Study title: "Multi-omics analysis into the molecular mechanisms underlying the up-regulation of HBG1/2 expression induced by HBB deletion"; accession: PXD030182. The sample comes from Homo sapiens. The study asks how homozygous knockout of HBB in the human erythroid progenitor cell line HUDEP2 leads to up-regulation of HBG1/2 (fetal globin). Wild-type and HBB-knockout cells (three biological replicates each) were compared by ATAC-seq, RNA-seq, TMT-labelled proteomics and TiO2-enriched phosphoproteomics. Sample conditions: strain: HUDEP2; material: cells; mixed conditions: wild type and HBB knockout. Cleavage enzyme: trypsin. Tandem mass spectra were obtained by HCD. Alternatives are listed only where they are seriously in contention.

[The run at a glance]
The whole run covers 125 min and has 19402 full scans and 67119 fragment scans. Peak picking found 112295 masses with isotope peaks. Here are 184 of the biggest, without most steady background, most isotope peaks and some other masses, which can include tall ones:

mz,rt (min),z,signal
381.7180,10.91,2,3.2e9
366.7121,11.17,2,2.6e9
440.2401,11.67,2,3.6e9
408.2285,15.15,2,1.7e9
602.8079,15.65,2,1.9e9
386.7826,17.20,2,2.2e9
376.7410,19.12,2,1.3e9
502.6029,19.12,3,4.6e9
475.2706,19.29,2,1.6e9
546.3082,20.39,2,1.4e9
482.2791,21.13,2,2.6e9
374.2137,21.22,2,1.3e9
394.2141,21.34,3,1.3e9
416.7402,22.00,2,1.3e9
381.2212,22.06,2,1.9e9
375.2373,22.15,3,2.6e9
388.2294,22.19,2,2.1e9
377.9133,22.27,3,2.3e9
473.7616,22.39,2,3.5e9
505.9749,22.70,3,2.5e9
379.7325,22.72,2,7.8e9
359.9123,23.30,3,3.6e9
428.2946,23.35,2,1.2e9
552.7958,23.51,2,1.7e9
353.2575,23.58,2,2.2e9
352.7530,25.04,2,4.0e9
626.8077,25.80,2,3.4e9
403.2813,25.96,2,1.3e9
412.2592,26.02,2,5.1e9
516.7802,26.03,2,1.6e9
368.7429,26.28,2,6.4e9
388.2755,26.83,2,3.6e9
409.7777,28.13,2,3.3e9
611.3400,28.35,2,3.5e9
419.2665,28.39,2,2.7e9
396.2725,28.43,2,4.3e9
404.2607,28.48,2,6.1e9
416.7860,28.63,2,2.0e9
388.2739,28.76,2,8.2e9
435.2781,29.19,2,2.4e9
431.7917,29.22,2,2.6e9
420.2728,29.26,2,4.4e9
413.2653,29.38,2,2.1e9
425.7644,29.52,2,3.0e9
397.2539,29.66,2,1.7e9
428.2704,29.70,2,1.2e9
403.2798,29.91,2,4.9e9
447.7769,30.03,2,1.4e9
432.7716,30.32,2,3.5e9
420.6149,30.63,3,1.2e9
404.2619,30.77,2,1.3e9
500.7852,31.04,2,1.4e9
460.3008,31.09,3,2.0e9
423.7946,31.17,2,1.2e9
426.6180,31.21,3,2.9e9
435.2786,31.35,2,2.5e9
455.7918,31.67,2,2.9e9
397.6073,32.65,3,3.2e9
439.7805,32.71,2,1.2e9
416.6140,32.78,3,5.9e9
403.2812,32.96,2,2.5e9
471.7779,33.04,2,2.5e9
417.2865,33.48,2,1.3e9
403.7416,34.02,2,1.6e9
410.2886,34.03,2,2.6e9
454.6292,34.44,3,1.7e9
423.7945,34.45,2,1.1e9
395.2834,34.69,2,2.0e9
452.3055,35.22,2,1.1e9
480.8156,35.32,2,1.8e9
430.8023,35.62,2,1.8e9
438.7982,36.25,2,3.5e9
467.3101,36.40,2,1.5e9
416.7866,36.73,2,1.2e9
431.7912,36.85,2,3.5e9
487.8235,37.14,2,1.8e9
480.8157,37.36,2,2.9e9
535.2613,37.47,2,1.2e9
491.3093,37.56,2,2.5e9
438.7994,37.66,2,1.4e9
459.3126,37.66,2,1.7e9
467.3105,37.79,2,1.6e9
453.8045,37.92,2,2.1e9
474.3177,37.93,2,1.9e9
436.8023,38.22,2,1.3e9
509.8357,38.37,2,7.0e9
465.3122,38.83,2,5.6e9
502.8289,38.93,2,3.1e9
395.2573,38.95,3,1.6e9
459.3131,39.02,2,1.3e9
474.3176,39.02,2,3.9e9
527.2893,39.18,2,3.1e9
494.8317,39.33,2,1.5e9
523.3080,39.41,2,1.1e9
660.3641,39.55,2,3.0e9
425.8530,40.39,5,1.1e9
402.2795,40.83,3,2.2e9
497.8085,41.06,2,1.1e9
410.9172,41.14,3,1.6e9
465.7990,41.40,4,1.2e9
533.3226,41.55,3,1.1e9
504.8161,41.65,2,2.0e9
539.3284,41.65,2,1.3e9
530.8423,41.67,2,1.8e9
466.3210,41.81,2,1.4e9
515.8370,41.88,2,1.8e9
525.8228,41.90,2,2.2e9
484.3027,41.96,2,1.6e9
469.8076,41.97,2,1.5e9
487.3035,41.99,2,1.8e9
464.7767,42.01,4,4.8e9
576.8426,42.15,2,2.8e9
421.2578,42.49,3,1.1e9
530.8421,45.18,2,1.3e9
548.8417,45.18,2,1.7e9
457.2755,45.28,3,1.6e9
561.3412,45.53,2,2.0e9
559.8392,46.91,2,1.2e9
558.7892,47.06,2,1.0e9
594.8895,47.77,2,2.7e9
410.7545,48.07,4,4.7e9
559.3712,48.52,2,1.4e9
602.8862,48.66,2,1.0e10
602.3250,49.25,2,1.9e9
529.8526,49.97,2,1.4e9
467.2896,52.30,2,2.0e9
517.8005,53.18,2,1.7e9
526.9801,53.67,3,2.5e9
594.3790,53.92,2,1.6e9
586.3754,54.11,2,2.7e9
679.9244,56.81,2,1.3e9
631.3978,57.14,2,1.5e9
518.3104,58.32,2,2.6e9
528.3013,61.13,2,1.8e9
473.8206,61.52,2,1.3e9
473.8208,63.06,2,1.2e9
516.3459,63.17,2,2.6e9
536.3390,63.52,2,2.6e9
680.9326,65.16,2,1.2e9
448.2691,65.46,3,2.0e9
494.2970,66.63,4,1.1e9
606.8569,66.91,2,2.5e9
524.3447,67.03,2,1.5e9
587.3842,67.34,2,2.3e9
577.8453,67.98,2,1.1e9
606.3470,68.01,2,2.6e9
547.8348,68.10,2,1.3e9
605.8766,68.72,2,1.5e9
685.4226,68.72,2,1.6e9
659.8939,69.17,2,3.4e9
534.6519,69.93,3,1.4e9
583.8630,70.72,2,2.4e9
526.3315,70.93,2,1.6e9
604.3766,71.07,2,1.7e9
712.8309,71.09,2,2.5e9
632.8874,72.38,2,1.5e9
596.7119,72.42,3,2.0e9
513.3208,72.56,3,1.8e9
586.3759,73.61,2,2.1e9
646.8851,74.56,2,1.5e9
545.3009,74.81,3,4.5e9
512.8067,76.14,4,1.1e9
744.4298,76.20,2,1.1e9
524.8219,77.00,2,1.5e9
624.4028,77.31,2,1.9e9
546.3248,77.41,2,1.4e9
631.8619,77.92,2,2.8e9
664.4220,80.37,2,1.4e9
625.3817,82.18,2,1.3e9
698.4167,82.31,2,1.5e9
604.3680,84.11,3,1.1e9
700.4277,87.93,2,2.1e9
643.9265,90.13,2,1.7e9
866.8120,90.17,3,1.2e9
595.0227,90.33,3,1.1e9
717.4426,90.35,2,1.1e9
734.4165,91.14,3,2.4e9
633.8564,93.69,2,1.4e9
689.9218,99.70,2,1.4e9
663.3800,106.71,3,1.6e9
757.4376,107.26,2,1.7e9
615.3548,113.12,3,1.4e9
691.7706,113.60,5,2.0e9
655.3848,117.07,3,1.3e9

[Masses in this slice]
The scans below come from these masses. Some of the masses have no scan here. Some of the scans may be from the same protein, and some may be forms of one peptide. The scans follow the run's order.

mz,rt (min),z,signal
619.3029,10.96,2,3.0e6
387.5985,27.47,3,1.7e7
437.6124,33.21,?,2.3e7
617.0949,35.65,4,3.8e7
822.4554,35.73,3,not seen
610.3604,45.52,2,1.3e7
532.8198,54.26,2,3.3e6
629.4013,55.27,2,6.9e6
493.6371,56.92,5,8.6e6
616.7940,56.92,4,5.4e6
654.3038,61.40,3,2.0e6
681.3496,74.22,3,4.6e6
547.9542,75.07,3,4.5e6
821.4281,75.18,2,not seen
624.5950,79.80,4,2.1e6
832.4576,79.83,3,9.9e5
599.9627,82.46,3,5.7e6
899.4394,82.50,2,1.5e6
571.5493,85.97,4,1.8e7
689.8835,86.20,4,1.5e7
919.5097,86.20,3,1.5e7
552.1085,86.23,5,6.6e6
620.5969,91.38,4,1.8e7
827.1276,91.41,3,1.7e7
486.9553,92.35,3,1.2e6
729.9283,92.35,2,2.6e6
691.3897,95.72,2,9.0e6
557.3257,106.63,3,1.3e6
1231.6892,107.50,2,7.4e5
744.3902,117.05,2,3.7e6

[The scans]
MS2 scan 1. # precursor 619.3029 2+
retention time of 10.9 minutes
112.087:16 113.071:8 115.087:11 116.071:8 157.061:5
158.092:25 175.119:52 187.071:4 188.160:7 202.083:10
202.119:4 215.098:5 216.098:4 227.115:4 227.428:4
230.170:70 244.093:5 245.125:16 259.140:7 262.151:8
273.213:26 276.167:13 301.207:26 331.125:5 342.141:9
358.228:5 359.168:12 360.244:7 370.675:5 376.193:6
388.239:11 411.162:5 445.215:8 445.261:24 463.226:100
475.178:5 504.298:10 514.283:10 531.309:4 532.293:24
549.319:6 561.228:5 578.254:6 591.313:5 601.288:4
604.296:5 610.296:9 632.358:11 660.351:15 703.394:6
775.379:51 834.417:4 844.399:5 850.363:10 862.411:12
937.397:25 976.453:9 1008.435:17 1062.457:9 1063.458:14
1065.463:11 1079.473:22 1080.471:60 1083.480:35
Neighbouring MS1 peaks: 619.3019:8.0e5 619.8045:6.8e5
Possible peptides:
#1 [+229.1629]-ASGSQDSNSR	0.99
Labelled peaks:
- immonium R-NH3, 112.087
- y1-NH3, 158.092
- y1, 175.119
- internal SN, 202.083
- internal SQ, 216.098
- cleaved tag, 230.170
- internal QD, 244.093
- y2-NH3, 245.125
- y2, 262.151
- a1, 273.213
- b1, 301.207
- internal SQD, 331.125
- y3-NH3, 359.168
- a2, 360.244
- y3, 376.193
- b2, 388.239
- y4-H2O, 445.215
- b3, 445.261
- y4, 463.226
- a4, 504.298
- b4-H2O, 514.283
- b4, 532.293
- y5-NH3, 561.228
- y5, 578.254
- precursor-H2O++, 610.296
- a5, 632.358
- b5, 660.351
- b6, 775.379
- a7, 834.417
- b7-H2O, 844.399
- y8, 850.363
- b7, 862.411
- y9, 937.397
- b8, 976.453

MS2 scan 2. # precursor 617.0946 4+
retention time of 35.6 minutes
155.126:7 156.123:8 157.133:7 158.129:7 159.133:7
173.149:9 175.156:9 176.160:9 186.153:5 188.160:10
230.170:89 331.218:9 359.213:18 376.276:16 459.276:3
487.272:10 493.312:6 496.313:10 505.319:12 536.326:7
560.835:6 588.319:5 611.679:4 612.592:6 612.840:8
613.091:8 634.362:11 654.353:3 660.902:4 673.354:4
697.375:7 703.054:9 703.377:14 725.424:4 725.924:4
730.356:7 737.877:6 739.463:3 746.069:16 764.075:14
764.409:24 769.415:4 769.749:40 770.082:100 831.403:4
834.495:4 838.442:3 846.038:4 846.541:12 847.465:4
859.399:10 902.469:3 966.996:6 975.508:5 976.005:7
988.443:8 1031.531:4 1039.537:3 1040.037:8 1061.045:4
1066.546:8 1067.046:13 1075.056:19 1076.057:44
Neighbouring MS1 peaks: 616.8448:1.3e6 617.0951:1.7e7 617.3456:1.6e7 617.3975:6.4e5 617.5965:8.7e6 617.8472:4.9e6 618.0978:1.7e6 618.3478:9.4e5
Possible peptides:
#1 [+229.1629]-EQENEEK[+229.1629]EK[+229.1629]EEK[+229.1629]	0.99
Labelled peaks:
- cleaved tag, 230.170
- a1, 331.218
- b1, 359.213
- y1, 376.276
- a2, 459.276
- b2, 487.272
- y6+++, 493.312
- y4++, 496.313
- y2, 505.319
- y7+++, 536.326
- y5++, 560.835
- a3, 588.319
- precursor-H2O++++, 612.592
- precursor-NH3++++, 612.840
- precursor-NH3++++ M+1, 613.091
- y3, 634.362
- b10+++, 654.353
- b7++, 673.354
- y11+++, 703.054
- b4, 730.356
- b8++, 737.877
- y6++, 739.463
- a5, 831.403
- b5, 859.399
- b6, 988.443

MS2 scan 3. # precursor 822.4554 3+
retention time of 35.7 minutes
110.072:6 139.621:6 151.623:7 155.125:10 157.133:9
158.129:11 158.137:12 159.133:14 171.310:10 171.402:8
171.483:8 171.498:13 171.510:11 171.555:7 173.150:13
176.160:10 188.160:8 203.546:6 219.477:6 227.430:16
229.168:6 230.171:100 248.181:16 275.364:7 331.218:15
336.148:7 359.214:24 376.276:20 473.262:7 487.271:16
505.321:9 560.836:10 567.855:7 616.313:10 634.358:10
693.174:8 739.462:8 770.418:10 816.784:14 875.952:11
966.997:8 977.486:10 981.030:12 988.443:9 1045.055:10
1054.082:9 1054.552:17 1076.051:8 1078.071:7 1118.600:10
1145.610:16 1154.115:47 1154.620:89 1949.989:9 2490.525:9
The same neutral mass as scan 2, at another charge and at about the same time. Recurring here: scan 2's b1, b2, b6, y1, y2, y3, y5++ and y6++.
Possible peptides:
#1 [+229.1629]-EQENEEK[+229.1629]EK[+229.1629]EEK[+229.1629]	0.99
Labelled peaks:
- cleaved tag, 230.171
- a1, 331.218
- b1, 359.214
- y1, 376.276
- b2, 487.271
- y2, 505.321
- y5++, 560.836
- b3, 616.313
- y3, 634.358
- y6++, 739.462
- precursor-NH3+++, 816.784
- b10++, 981.030
- b6, 988.443
- y11++, 1054.082

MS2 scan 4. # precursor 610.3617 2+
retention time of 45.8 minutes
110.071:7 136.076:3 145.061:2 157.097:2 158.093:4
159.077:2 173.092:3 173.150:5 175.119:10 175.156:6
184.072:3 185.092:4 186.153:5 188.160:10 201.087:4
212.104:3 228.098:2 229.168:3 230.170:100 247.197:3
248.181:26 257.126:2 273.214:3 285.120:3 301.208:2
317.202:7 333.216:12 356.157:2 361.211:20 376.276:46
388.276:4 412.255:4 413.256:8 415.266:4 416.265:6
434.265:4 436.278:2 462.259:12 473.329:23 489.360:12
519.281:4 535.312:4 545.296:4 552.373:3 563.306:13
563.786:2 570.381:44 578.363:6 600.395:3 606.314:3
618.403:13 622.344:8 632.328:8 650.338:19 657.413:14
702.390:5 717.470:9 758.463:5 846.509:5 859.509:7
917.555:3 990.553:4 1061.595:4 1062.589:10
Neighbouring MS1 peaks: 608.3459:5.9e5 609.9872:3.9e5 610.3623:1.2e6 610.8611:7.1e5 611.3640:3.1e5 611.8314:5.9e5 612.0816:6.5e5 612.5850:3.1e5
Possible peptides:
#1 [+229.1629]-MTTSPPK[+229.1629]	0.99
Labelled peaks:
- internal SP-CO, 157.097
- internal SP, 185.092
- cleaved tag, 230.170
- a1, 333.216
- b1, 361.211
- y1, 376.276
- a2, 434.265
- b2, 462.259
- y2, 473.329
- a3, 535.312
- b3-H2O, 545.296
- y3-H2O, 552.373
- b3, 563.306
- y3, 570.381
- a4, 622.344
- b4-H2O, 632.328
- b4, 650.338
- y4, 657.413
- y5, 758.463
- y6, 859.509

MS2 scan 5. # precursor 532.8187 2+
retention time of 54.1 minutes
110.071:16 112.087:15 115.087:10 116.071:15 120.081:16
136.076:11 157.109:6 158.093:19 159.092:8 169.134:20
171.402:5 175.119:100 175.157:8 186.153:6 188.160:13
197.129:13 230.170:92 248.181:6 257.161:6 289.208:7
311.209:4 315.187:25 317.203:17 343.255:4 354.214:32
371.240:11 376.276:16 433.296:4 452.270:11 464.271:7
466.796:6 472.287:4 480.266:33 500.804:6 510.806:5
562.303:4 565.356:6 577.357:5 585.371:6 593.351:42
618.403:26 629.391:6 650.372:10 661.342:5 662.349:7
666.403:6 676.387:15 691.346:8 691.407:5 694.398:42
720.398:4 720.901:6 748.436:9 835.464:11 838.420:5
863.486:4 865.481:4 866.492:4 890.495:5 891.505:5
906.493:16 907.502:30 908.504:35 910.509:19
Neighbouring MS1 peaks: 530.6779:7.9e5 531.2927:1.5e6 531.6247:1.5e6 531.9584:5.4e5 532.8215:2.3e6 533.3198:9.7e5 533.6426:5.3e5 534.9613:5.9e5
Possible peptides:
#1 [+229.1629]-SYLTPVR	0.99
Labelled peaks:
- immonium R-NH3, 112.087
- immonium Y, 136.076
- y1-H2O, 157.109
- y1-NH3, 158.093
- internal PV-CO, 169.134
- y1, 175.119
- internal PV, 197.129
- cleaved tag, 230.170
- y2-NH3, 257.161
- a1, 289.208
- b1, 317.203
- y3-NH3, 354.214
- y3, 371.240
- a2, 452.270
- y4, 472.287
- b2, 480.266
- a3, 565.356
- y5, 585.371
- b3, 593.351
- a4, 666.403
- b4-H2O, 676.387
- b4, 694.398
- y6, 748.436

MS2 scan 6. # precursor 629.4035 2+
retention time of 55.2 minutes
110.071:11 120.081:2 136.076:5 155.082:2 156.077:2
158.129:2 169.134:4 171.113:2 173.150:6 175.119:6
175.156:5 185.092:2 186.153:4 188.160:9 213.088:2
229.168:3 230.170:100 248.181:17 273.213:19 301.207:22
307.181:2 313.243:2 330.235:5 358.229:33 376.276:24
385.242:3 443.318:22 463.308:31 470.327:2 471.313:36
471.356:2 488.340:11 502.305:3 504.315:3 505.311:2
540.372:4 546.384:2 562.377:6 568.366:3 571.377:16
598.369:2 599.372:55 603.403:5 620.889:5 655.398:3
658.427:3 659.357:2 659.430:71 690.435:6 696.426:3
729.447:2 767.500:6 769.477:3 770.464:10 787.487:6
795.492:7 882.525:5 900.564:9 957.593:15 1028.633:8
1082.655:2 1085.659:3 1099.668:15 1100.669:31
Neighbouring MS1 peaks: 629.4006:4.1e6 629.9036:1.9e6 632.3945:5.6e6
Possible peptides:
#1 [+229.1629]-AGLQPVSK[+229.1629]	0.99
Labelled peaks:
- internal GL, 171.113
- cleaved tag, 230.170
- a1, 273.213
- b1, 301.207
- a2, 330.235
- b2, 358.229
- y1, 376.276
- y5-H2O++, 385.242
- a3, 443.318
- y2, 463.308
- b3, 471.313
- y3, 562.377
- a4, 571.377
- b4, 599.372
- precursor-NH3++, 620.889
- y4, 659.430
- b5, 696.426
- a6, 767.500
- y5-H2O, 769.477
- y5-NH3, 770.464
- y5, 787.487
- b6, 795.492
- b7, 882.525
- y6, 900.564
- y7, 957.593

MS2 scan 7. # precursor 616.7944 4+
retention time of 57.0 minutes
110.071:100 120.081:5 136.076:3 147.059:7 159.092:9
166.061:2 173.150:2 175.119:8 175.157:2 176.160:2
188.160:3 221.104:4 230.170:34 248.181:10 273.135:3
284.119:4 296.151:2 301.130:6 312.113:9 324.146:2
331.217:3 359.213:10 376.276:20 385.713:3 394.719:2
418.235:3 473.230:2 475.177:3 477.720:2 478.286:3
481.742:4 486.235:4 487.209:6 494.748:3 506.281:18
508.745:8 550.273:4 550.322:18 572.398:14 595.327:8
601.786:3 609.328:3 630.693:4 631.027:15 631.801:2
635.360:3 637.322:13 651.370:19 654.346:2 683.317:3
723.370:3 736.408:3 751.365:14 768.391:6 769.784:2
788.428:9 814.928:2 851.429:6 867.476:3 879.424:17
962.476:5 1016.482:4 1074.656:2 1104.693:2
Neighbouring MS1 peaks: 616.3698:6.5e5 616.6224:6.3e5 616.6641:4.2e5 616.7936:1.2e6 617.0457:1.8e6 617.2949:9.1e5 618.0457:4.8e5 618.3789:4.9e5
Possible peptides:
#1 [+229.1629]-EFMNQHWYHC[+71.0371]HTC[+71.0371]K[+229.1629]	0.90
Labelled peaks:
- immonium H, 110.071
- immonium F, 120.081
- immonium Y, 136.076
- immonium W, 159.092
- cleaved tag, 230.170
- internal YH-CO, 273.135
- internal HC[+71.0371]-CO, 284.119
- internal HW-CO, 296.151
- internal YH, 301.130
- internal HC[+71.0371], 312.113
- internal HW, 324.146
- a1, 331.217
- b1, 359.213
- y1, 376.276
- y4-H2O++, 385.713
- y4++, 394.719
- y5-NH3++, 473.230
- internal YHC[+71.0371], 475.177
- a2, 478.286
- y5++, 481.742
- internal HWY, 487.209
- b2, 506.281
- b6++, 508.745
- y6++, 550.273
- y2, 550.322
- b7++, 601.786
- a3, 609.328
- y7++, 631.801
- b3, 637.322
- y3, 651.370
- b8++, 683.317
- a4, 723.370
- b4, 751.365
- y4, 788.428
- a5, 851.429
- b5, 879.424
- y5, 962.476
- b6, 1016.482

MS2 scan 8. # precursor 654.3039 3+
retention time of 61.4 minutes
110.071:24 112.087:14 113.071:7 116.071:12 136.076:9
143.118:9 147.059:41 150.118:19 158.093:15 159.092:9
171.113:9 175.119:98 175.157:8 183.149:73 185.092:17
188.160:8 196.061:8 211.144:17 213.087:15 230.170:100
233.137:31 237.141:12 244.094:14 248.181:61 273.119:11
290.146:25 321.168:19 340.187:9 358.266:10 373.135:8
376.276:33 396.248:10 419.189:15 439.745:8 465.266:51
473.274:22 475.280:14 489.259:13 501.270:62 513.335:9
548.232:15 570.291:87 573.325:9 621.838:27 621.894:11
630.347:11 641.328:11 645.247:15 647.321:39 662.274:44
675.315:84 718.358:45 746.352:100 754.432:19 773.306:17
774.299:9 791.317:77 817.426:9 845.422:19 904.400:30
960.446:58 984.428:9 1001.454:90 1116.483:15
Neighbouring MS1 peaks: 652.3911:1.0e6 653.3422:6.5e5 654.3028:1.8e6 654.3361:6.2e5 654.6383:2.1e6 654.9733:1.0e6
Possible peptides:
#1 [+229.1629]-PC[+71.0371]C[+71.0371]AVDPIENEEDR	0.90
Labelled peaks:
- immonium R-NH3, 112.087
- internal AV-CO, 143.118
- y1-NH3, 158.093
- internal AV, 171.113
- y1, 175.119
- internal PI-CO, 183.149
- internal DP-CO, 185.092
- internal PI, 211.144
- internal DP, 213.087
- cleaved tag, 230.170
- internal EN, 244.094
- y2-NH3, 273.119
- y2, 290.146
- internal PIE, 340.187
- internal ENE, 373.135
- y3, 419.189
- a2, 473.274
- b2, 501.270
- y4, 548.232
- y5-NH3, 645.247
- a3, 647.321
- y5, 662.274
- b3, 675.315
- a4, 718.358
- b4, 746.352
- y6-H2O, 773.306
- y6, 791.317
- a5, 817.426
- b5, 845.422
- y7, 904.400
- b6, 960.446
- y8-NH3, 984.428
- y8, 1001.454
- y9, 1116.483

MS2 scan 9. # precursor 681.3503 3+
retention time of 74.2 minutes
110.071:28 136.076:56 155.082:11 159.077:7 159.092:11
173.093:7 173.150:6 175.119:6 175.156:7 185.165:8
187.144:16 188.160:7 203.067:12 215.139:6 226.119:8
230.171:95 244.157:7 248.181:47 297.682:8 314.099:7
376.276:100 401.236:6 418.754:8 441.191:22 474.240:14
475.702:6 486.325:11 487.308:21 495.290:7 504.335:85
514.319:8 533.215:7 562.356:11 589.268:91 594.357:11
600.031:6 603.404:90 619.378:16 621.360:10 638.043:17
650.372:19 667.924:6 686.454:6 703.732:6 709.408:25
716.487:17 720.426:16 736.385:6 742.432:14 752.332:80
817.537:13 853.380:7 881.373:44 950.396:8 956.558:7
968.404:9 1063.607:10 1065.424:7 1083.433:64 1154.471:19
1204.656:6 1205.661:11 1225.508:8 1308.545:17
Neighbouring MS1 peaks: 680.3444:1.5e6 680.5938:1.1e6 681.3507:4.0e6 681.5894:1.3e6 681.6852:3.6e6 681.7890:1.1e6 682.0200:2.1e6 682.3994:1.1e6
Possible peptides:
#1 [+229.1629]-EDDYESDAATIVQK[+229.1629]	0.99
Labelled peaks:
- immonium Y, 136.076
- internal AT-H2O, 155.082
- internal AT, 173.093
- internal TI-CO, 187.144
- internal SD, 203.067
- internal TI, 215.139
- cleaved tag, 230.171
- y2-NH3++, 244.157
- y1, 376.276
- b2, 474.240
- y2-H2O, 486.325
- y2-NH3, 487.308
- y2, 504.335
- b3, 589.268
- y3, 603.404
- y4, 716.487
- b4, 752.332
- y5, 817.537
- a5, 853.380
- b5, 881.373
- b6-H2O, 950.396
- b6, 968.404
- b7-H2O, 1065.424
- b7, 1083.433
- b8, 1154.471
- b9, 1225.508
- b10-H2O, 1308.545

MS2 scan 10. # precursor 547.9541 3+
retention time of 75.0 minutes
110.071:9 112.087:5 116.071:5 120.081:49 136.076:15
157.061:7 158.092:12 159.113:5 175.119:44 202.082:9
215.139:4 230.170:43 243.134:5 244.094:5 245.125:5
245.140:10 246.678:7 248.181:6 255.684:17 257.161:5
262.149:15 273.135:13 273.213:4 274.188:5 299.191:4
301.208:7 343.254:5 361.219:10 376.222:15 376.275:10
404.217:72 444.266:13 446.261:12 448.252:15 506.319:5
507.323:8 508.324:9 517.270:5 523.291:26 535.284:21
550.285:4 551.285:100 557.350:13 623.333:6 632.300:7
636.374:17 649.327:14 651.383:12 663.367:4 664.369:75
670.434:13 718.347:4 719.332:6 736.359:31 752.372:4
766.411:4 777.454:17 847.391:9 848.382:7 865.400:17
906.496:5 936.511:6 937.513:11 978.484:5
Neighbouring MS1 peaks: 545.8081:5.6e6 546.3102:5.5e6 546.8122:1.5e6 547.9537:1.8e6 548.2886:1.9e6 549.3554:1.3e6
Possible peptides:
#1 [+229.1629]-C[+71.0371]FLLESNSSSVR	0.90
Labelled peaks:
- immonium R-NH3, 112.087
- immonium F, 120.081
- y1-NH3, 158.092
- y1, 175.119
- internal SN, 202.082
- internal LE-CO, 215.139
- cleaved tag, 230.170
- internal LE, 243.134
- y2-NH3, 257.161
- y2, 274.188
- y3, 361.219
- a1, 376.222
- b1, 404.217
- y4, 448.252
- y5-H2O, 517.270
- a2, 523.291
- y5, 535.284
- b2, 551.285
- y6-NH3, 632.300
- a3, 636.374
- y6, 649.327
- b3, 664.369
- y7-H2O, 718.347
- y7-NH3, 719.332
- y7, 736.359
- b4, 777.454
- y8-H2O, 847.391
- y8-NH3, 848.382
- y8, 865.400
- b5, 906.496
- y9, 978.484

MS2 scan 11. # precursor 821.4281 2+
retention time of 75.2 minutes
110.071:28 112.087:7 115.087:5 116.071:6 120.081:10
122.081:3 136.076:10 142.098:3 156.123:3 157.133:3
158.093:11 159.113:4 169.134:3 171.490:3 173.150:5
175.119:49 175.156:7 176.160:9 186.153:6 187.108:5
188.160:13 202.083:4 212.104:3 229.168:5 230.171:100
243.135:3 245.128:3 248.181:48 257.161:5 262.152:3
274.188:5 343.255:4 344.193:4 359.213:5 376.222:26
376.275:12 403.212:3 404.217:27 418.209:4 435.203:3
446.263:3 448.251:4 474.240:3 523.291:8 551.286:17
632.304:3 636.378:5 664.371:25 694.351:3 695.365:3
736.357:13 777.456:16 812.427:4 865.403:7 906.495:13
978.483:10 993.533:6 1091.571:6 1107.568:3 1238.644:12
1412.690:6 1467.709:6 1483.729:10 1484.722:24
Same neutral mass as scan 10, in a different charge state and at about the same time. Recurring here: scan 10's b4, b5, y1, y2, y4, y7, y8 and y9.
Possible peptides:
#1 [+229.1629]-C[+71.0371]FLLESNSSSVR	0.90
Labelled peaks:
- immonium R-NH3, 112.087
- immonium F, 120.081
- y1-NH3, 158.093
- internal SV-CO, 159.113
- y1, 175.119
- internal SV, 187.108
- internal SN, 202.083
- cleaved tag, 230.171
- internal LE, 243.135
- y2-NH3, 257.161
- y2, 274.188
- y3-NH3, 344.193
- a1, 376.222
- b1, 404.217
- y4, 448.251
- a2, 523.291
- b2, 551.286
- y6-NH3, 632.304
- a3, 636.378
- b3, 664.371
- y7, 736.357
- b4, 777.456
- precursor-H2O++, 812.427
- y8, 865.403
- b5, 906.495
- y9, 978.483
- b6, 993.533
- y10, 1091.571
- b7, 1107.568
- y11, 1238.644

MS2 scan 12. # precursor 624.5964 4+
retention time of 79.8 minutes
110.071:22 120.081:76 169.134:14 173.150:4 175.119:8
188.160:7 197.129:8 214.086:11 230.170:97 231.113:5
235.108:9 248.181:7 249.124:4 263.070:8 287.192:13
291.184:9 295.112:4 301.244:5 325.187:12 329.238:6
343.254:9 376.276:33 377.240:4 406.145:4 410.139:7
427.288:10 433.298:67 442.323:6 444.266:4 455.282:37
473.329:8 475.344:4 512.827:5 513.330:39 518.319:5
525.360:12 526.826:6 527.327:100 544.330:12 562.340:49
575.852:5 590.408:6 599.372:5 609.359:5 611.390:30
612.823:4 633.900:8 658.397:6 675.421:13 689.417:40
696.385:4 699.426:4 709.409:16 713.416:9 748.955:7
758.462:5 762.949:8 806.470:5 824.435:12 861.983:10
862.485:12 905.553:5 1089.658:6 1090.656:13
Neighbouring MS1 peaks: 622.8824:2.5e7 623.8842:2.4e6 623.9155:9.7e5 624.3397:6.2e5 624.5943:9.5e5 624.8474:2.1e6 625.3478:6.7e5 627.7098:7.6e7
Possible peptides:
#1 [+229.1629]-GPAPGSK[+229.1629]PVQFM[+15.9949]DFEGK[+229.1629]	0.99
Labelled peaks:
- immonium F, 120.081
- internal PV-CO, 169.134
- internal PV, 197.129
- cleaved tag, 230.170
- internal M[+15.9949]D, 263.070
- b1, 287.192
- internal FM[+15.9949], 295.112
- internal PVQ, 325.187
- y1, 376.276
- internal FM[+15.9949]D, 410.139
- a3, 427.288
- y2, 433.298
- b3, 455.282
- b7-H2O++, 518.319
- b7++, 527.327
- y3-H2O, 544.330
- y3, 562.340
- b8++, 575.852
- internal PGSK[+229.1629], 599.372
- b5, 609.359
- b10++, 689.417
- b6, 696.385
- y4, 709.409
- b11++, 762.949
- y5, 824.435

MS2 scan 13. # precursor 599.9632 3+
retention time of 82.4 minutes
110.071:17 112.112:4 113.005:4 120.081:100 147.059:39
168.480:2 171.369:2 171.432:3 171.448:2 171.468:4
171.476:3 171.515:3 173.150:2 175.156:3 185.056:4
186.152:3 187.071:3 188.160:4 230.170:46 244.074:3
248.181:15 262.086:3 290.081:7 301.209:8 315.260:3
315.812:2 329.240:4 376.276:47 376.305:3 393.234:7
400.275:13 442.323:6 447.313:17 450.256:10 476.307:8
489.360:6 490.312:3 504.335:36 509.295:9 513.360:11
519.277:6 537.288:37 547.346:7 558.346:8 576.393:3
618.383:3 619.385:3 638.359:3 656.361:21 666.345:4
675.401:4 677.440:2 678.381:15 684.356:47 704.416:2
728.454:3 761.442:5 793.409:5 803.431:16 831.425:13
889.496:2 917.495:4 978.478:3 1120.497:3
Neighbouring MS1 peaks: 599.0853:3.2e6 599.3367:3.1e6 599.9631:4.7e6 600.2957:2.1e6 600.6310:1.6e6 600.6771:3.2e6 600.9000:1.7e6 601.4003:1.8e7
Possible peptides:
#1 [+229.1629]-YGSFFC[+71.0371]DC[+71.0371]GAK[+229.1629]	0.90
Labelled peaks:
- immonium F, 120.081
- cleaved tag, 230.170
- internal C[+71.0371]D-CO, 262.086
- internal C[+71.0371]D, 290.081
- y1, 376.276
- b1, 393.234
- y2, 447.313
- b2, 450.256
- y3, 504.335
- a3, 509.295
- b3-H2O, 519.277
- b3, 537.288
- a4, 656.361
- b4-H2O, 666.345
- y4, 678.381
- b4, 684.356
- y5, 793.409
- a5, 803.431
- b5, 831.425
- b7, 1120.497

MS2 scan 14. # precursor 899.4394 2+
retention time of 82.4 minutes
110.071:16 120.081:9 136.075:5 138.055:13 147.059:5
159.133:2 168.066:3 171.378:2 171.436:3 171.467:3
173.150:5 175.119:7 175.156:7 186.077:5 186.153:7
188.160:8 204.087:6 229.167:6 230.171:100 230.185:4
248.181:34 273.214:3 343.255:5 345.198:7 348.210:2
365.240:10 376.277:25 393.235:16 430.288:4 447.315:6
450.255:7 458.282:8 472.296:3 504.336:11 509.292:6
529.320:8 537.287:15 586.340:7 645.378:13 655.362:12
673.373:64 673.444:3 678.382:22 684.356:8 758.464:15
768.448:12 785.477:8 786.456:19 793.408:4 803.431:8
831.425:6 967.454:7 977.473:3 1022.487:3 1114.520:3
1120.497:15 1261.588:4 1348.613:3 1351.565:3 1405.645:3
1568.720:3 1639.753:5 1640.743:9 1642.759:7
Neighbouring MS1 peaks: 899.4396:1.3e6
The same neutral mass as scan 13, at another charge and at about the same time. Recurring here: that scan's b4, b5, b7, y1, y2, y3, y4 and y5.
Possible peptides:
#1 [+229.1629]-YGSFFC[+71.0371]DC[+71.0371]GAK[+229.1629]	0.90
Labelled peaks:
- immonium F, 120.081
- immonium Y, 136.075
- cleaved tag, 230.171
- a1, 365.240
- y1, 376.277
- b1, 393.235
- y2-NH3, 430.288
- y2, 447.315
- b2, 450.255
- y3, 504.336
- a3, 509.292
- b3, 537.287
- y4, 678.382
- b4, 684.356
- y5, 793.408
- a5, 803.431
- b5, 831.425
- y6, 967.454
- y7, 1114.520
- b7, 1120.497
- y8, 1261.588
- y9, 1348.613
- b9, 1351.565
- y10, 1405.645

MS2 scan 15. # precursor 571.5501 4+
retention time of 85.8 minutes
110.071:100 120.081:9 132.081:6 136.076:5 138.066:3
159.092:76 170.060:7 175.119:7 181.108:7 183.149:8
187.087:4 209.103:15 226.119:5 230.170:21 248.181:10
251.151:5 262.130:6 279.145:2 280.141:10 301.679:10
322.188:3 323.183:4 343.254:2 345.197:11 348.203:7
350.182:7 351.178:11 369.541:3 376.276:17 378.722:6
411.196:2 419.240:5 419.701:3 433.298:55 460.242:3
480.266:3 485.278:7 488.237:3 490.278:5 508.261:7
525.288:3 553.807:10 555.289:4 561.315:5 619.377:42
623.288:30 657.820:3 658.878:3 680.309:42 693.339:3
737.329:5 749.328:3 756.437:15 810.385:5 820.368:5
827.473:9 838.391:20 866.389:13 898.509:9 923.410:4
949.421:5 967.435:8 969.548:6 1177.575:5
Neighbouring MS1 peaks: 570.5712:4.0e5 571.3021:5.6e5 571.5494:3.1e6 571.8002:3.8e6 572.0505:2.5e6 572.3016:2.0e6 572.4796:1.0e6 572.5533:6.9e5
Possible peptides:
#1 [+229.1629]-DYDGWTPLHAAAHWGK[+229.1629]	0.99
Labelled peaks:
- immonium H, 110.071
- immonium Y, 136.076
- immonium W, 159.092
- internal HA-CO, 181.108
- internal HA, 209.103
- cleaved tag, 230.170
- internal LH, 251.151
- internal HAA, 280.141
- y3-NH3++, 301.679
- internal LHA, 322.188
- b1, 345.197
- internal PLH, 348.203
- internal HAAA, 351.178
- y8+++, 369.541
- y1, 376.276
- y4++, 378.722
- internal PLHA, 419.240
- y2, 433.298
- a2, 480.266
- y7++, 485.278
- internal PLHAA, 490.278
- b2, 508.261
- y8++, 553.807
- internal PLHAAA, 561.315
- y3, 619.377
- b3, 623.288
- b9++, 657.820
- y10++, 658.878
- b4, 680.309
- b10++, 693.339
- y4, 756.437
- y5, 827.473
- a5, 838.391
- b5, 866.389
- y6, 898.509
- b6-H2O, 949.421
- b6, 967.435
- y7, 969.548
- b8, 1177.575

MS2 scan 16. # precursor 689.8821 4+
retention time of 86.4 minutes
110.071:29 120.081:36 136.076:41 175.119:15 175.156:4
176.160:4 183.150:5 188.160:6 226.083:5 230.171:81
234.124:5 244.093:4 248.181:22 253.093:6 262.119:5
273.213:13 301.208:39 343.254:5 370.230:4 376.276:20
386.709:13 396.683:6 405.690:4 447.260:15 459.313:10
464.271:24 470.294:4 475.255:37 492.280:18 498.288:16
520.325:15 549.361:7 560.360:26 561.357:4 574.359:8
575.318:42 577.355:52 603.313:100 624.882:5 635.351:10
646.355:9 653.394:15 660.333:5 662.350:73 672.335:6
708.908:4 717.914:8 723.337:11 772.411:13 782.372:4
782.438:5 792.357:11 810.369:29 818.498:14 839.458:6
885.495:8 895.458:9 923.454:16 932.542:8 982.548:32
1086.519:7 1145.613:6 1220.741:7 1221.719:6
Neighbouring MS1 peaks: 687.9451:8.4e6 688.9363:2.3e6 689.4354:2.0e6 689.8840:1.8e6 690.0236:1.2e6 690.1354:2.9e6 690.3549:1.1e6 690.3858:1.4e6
Possible peptides:
#1 [+229.1629]-AYLLQNFNEEGTTEK[+229.1629]PSK[+229.1629]	0.99
Labelled peaks:
- immonium F, 120.081
- immonium Y, 136.076
- cleaved tag, 230.171
- a1, 273.213
- b1, 301.208
- y1, 376.276
- y4++, 459.313
- b2, 464.271
- a3, 549.361
- y3, 560.360
- y6++, 574.359
- b3, 577.355
- y7++, 624.882
- y8++, 653.394
- y9-H2O++, 708.908
- y9++, 717.914
- y10++, 782.438
- b5, 818.498
- y11++, 839.458
- b6, 932.542

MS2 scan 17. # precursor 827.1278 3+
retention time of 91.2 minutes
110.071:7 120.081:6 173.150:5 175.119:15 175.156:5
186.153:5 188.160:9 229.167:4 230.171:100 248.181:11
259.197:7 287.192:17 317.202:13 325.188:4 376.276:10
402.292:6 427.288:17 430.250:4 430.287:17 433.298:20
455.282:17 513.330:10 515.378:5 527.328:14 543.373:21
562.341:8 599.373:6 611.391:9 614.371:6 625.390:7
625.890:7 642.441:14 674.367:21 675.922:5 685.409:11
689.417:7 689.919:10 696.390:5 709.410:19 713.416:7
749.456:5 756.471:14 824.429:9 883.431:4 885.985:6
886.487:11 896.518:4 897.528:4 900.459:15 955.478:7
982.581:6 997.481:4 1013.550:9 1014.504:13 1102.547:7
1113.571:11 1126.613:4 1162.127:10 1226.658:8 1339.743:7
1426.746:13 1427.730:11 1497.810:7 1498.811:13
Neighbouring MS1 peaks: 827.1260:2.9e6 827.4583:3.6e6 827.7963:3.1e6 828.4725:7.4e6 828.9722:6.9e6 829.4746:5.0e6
Compared with scan 12, the neutral mass is about 15.99 Da lighter. Recurring here: scan 12's b6, b7++, b10++, y1, y2, y3, y4 and y5.
Possible peptides:
#1 [+229.1629]-GPAPGSK[+229.1629]PVQFMDFEGK[+229.1629]	0.99
Labelled peaks:
- immonium F, 120.081
- cleaved tag, 230.171
- a1, 259.197
- b1, 287.192
- internal PVQ, 325.188
- y1, 376.276
- a3, 427.288
- y2, 433.298
- b3, 455.282
- b7++, 527.328
- y3, 562.341
- internal PGSK[+229.1629], 599.373
- b9++, 625.390
- b9++ M+1, 625.890
- b10++, 689.417
- b10++ M+1, 689.919
- b6, 696.390
- y4, 709.410
- y5, 824.429
- b13++, 885.985
- b13++ M+1, 886.487
- y6, 955.478
- y7, 1102.547

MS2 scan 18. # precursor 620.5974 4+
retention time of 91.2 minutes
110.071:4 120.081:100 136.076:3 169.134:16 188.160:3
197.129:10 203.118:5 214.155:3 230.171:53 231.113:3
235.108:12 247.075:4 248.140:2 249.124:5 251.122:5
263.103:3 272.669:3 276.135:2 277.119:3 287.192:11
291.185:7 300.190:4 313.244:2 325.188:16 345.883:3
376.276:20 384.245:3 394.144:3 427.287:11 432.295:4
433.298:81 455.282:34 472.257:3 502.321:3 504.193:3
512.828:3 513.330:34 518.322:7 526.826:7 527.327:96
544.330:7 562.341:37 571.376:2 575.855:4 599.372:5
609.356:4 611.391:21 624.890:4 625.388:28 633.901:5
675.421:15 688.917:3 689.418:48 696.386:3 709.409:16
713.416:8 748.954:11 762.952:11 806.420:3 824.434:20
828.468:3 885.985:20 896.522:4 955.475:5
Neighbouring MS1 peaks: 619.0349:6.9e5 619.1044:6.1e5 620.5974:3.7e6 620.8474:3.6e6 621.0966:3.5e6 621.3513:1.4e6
The same neutral mass as scan 17, at another charge and at about the same time. Recurring here: scan 17's b10++, b13++, y1, y2, y3, y4, y5 and y6.
Possible peptides:
#1 [+229.1629]-GPAPGSK[+229.1629]PVQFMDFEGK[+229.1629]	0.99
Labelled peaks:
- immonium F, 120.081
- internal PV-CO, 169.134
- internal PV, 197.129
- cleaved tag, 230.171
- internal DF-CO, 235.108
- internal MD, 247.075
- internal QF-CO, 248.140
- internal FE-CO, 249.124
- internal DF, 263.103
- y3-H2O++, 272.669
- internal QF, 276.135
- internal FE, 277.119
- b1, 287.192
- internal PVQ, 325.188
- y1, 376.276
- b2, 384.245
- internal FMD, 394.144
- a3, 427.287
- y2, 433.298
- b3, 455.282
- internal PVQF, 472.257
- internal GSK[+229.1629], 502.321
- b7-H2O++, 518.322
- b7++, 527.327
- y3-H2O, 544.330
- y3, 562.341
- b8++, 575.855
- internal PGSK[+229.1629], 599.372
- b5, 609.356
- b9++, 625.388
- b10++, 689.418
- b6, 696.386
- y4, 709.409
- b11++, 762.952
- y5-H2O, 806.420
- y5, 824.434
- b12++, 828.468
- b13++, 885.985
- y6, 955.475

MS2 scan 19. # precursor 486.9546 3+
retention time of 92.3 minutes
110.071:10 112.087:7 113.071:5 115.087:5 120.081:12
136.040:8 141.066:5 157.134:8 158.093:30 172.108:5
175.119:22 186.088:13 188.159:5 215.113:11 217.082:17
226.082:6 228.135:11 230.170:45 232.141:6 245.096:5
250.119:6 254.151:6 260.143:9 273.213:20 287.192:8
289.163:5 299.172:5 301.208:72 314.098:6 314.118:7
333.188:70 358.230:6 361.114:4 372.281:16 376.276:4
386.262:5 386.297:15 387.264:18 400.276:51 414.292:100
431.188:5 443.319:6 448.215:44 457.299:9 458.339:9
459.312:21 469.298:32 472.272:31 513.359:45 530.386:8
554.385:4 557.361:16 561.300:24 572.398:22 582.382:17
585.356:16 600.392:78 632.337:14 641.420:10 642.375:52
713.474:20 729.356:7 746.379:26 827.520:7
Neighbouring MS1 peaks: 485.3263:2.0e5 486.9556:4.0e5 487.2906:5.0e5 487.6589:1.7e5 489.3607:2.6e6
Possible peptides:
#1 [+229.1629]-AVSLINAIDTGR	0.99
Labelled peaks:
- immonium R-NH3, 112.087
- y1-NH3, 158.093
- y1, 175.119
- internal NA, 186.088
- y2-NH3, 215.113
- internal DT, 217.082
- internal IN, 228.135
- cleaved tag, 230.170
- y2, 232.141
- a1, 273.213
- internal INA, 299.172
- b1, 301.208
- y3, 333.188
- a2, 372.281
- b2, 400.276
- y4-NH3, 431.188
- y4, 448.215
- a3, 459.312
- b3-H2O, 469.298
- y5, 561.300
- a4, 572.398
- b4-H2O, 582.382
- b4, 600.392
- y6, 632.337
- b5, 713.474
- y7-NH3, 729.356
- y7, 746.379
- b6, 827.520

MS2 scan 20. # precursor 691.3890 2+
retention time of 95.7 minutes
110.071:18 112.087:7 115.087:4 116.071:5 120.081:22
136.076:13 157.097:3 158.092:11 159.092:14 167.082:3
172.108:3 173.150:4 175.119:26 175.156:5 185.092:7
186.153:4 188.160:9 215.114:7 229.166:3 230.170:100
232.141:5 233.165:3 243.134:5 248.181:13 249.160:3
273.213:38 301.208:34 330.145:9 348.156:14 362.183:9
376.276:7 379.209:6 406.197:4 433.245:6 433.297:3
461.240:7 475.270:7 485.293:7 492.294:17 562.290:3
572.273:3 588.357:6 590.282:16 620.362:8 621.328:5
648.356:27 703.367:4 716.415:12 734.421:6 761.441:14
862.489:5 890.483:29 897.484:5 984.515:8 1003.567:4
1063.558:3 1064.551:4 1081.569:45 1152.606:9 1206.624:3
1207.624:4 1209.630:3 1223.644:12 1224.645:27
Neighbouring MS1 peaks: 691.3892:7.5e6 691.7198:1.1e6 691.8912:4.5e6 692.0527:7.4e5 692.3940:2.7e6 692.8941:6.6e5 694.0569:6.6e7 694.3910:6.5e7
Possible peptides:
#1 [+229.1629]-APSYIEIFGR	0.99
Labelled peaks:
- immonium R-NH3, 112.087
- immonium F, 120.081
- immonium Y, 136.076
- internal PS-CO, 157.097
- y1-NH3, 158.092
- internal PS-H2O, 167.082
- y1, 175.119
- internal PS, 185.092
- y2-NH3, 215.114
- cleaved tag, 230.170
- y2, 232.141
- internal IE, 243.134
- a1, 273.213
- b1, 301.208
- internal PSY-H2O, 330.145
- internal PSY, 348.156
- y3-NH3, 362.183
- y3, 379.209
- internal YIE, 406.197
- internal PSYI, 461.240
- y4-NH3, 475.270
- b3, 485.293
- y4, 492.294
- internal PSYIE, 590.282
- a4, 620.362
- b4, 648.356
- internal PSYIEI, 703.367
- y6-H2O, 716.415
- y6, 734.421
- b5, 761.441
- a6, 862.489
- b6, 890.483
- y7, 897.484
- y8, 984.515
- b7, 1003.567
- y9-H2O, 1063.558
- y9-NH3, 1064.551
- y9, 1081.569

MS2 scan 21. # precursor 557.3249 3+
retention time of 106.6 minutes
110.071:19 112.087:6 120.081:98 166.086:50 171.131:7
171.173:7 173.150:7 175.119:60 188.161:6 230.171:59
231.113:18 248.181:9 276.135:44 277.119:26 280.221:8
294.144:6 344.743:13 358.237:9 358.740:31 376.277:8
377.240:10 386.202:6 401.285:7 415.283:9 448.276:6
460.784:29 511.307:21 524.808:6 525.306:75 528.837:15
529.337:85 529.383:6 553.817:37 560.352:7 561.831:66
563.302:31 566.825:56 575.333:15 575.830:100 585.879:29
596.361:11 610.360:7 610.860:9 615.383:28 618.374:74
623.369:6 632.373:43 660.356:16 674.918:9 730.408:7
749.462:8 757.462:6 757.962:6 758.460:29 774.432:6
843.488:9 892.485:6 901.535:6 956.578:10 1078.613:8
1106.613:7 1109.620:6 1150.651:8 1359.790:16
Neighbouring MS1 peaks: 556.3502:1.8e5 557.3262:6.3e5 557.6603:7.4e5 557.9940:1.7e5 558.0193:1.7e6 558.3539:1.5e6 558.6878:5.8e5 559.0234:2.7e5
Possible peptides:
#1 [+229.1629]-FADK[+229.1629]ETLIQF	0.99
Labelled peaks:
- immonium F, 120.081
- y1, 166.086
- cleaved tag, 230.171
- y2-H2O, 276.135
- y2-NH3, 277.119
- y2, 294.144
- b1, 377.240
- b2, 448.276
- b4++, 460.784
- b5++, 525.306
- b3, 563.302
- b6-H2O++, 566.825
- b6++, 575.830
- b7-H2O++, 623.369
- b7++, 632.373
- b6, 1150.651
- b8-NH3, 1359.790

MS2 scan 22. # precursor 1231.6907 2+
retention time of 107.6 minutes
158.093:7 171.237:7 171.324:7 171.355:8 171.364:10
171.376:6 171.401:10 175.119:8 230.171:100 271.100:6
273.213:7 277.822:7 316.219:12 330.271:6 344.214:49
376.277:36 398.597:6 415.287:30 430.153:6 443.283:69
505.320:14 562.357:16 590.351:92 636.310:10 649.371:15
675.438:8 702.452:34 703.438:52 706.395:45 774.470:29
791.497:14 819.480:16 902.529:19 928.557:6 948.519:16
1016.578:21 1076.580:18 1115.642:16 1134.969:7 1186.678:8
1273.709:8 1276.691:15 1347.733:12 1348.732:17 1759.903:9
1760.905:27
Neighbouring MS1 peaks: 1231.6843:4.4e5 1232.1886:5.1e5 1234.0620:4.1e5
Possible peptides:
#1 [+229.1629]-NVFIAQNVASLQELGGSEK[+229.1629]	0.99
Labelled peaks:
- cleaved tag, 230.171
- a1, 316.219
- b1, 344.214
- y1, 376.277
- a2, 415.287
- b2, 443.283
- y2, 505.320
- a3, 562.357
- b3, 590.351
- y4, 649.371
- a4, 675.438
- b4, 703.438
- y5, 706.395
- b5, 774.470
- y6, 819.480
- b6, 902.529
- y7, 948.519
- b7, 1016.578
- y8, 1076.580
- b8, 1115.642
- b9, 1186.678
- b10, 1273.709
- y10, 1276.691
- y11, 1347.733
- y11 M+1, 1348.732

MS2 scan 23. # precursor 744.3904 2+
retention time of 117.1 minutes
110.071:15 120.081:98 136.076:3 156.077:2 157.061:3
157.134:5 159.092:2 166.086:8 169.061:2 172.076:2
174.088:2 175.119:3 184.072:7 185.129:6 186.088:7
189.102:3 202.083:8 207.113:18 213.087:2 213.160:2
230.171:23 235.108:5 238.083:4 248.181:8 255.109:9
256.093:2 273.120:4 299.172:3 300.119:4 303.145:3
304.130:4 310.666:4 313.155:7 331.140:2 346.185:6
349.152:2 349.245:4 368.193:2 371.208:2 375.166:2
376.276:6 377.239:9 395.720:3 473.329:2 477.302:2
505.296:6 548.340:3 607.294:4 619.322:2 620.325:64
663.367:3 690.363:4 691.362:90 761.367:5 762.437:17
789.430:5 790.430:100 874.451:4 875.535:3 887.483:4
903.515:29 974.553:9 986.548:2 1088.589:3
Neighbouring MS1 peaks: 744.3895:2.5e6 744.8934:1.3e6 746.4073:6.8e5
Possible peptides:
#1 [+229.1629]-FQDAVLANSFF	0.99
Labelled peaks:
- immonium F, 120.081
- internal LA-CO, 157.134
- y1, 166.086
- internal NS-CO, 174.088
- internal NS-H2O, 184.072
- internal LA, 185.129
- internal AN, 186.088
- internal NS, 202.083
- internal SF-CO, 207.113
- internal VL, 213.160
- cleaved tag, 230.171
- internal SF, 235.108
- internal ANS-H2O, 255.109
- internal ANS, 273.120
- internal LAN, 299.172
- y2, 313.155
- internal NSF-H2O, 331.140
- internal NSF, 349.152
- a1, 349.245
- b1, 377.239
- a2, 477.302
- b2, 505.296
- b3, 620.325
- a4, 663.367
- b4, 691.362
- a5, 762.437
- b5, 790.430
- b6, 903.515
- b7, 974.553
- b8, 1088.589

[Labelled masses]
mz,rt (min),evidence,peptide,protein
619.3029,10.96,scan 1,[+229.1629]-ASGSQDSNSR,UBR4
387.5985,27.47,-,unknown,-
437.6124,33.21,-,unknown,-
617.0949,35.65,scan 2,[+229.1629]-EQENEEK[+229.1629]EK[+229.1629]EEK[+229.1629],PPP1R12A
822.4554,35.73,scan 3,[+229.1629]-EQENEEK[+229.1629]EK[+229.1629]EEK[+229.1629],PPP1R12A
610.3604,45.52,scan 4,[+229.1629]-MTTSPPK[+229.1629],UBR4
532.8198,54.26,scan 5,[+229.1629]-SYLTPVR,PPP1R12A (or a close relative)
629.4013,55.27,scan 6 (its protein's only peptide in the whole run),[+229.1629]-AGLQPVSK[+229.1629],ALKBH1 (rests on one peptide)
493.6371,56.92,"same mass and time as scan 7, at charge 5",[+229.1629]-EFMNQHWYHC[+71.0371]HTC[+71.0371]K[+229.1629],UBR4
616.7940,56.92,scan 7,[+229.1629]-EFMNQHWYHC[+71.0371]HTC[+71.0371]K[+229.1629],UBR4
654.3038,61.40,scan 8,[+229.1629]-PC[+71.0371]C[+71.0371]AVDPIENEEDR,UBR4
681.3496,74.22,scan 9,[+229.1629]-EDDYESDAATIVQK[+229.1629],UBR4
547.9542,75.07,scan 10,[+229.1629]-C[+71.0371]FLLESNSSSVR,UBR4
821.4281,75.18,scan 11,[+229.1629]-C[+71.0371]FLLESNSSSVR,UBR4
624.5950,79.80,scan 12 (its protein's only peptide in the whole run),[+229.1629]-GPAPGSK[+229.1629]PVQFM[+15.9949]DFEGK[+229.1629],SLC38A5 (rests on one peptide)
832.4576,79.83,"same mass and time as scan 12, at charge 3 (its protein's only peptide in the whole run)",[+229.1629]-GPAPGSK[+229.1629]PVQFM[+15.9949]DFEGK[+229.1629],SLC38A5 (rests on one peptide)
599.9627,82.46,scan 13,[+229.1629]-YGSFFC[+71.0371]DC[+71.0371]GAK[+229.1629],UBR4
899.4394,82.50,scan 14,[+229.1629]-YGSFFC[+71.0371]DC[+71.0371]GAK[+229.1629],UBR4
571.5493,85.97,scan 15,[+229.1629]-DYDGWTPLHAAAHWGK[+229.1629],PPP1R12A
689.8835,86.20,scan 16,[+229.1629]-AYLLQNFNEEGTTEK[+229.1629]PSK[+229.1629],UBR4
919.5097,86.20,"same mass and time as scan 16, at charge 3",[+229.1629]-AYLLQNFNEEGTTEK[+229.1629]PSK[+229.1629],UBR4
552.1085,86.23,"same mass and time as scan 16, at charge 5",[+229.1629]-AYLLQNFNEEGTTEK[+229.1629]PSK[+229.1629],UBR4
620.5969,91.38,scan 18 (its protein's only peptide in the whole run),[+229.1629]-GPAPGSK[+229.1629]PVQFMDFEGK[+229.1629],SLC38A5 (rests on one peptide)
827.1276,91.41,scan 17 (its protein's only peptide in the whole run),[+229.1629]-GPAPGSK[+229.1629]PVQFMDFEGK[+229.1629],SLC38A5 (rests on one peptide)
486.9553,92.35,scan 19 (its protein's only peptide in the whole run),[+229.1629]-AVSLINAIDTGR,COMMD10 (rests on one peptide)
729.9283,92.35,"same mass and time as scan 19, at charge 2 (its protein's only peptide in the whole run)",[+229.1629]-AVSLINAIDTGR,COMMD10 (rests on one peptide)
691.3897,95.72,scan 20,[+229.1629]-APSYIEIFGR,UBR4
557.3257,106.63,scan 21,[+229.1629]-FADK[+229.1629]ETLIQF,UBR4
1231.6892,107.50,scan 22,[+229.1629]-NVFIAQNVASLQELGGSEK[+229.1629],UBR4
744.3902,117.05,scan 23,[+229.1629]-FQDAVLANSFF,UBR4

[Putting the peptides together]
- Scans 1, 4, 7, 8, 9, 10, 11, 13, 14, 16, 20, 21, 22 and 23: 12 peptides of E3 ubiquitin-protein ligase UBR4 (UBR4, Q5T4S7). These scans cover residues 237-255, 273-283, 367-380, 892-901, 1175-1192, 1471-1477, 1670-1683, 1709-1719, 2364-2373, 3402-3411, 3414-3425 and 3719-3732 of its 5183 residues.
- Scans 2, 3, 5 and 15: 3 peptides of Protein phosphatase 1 regulatory subunit 12A (PPP1R12A, O14974). These scans cover residues 229-244, 668-674 and 721-732 of its 1030 residues. 1 of the peptides could also come from a close relative.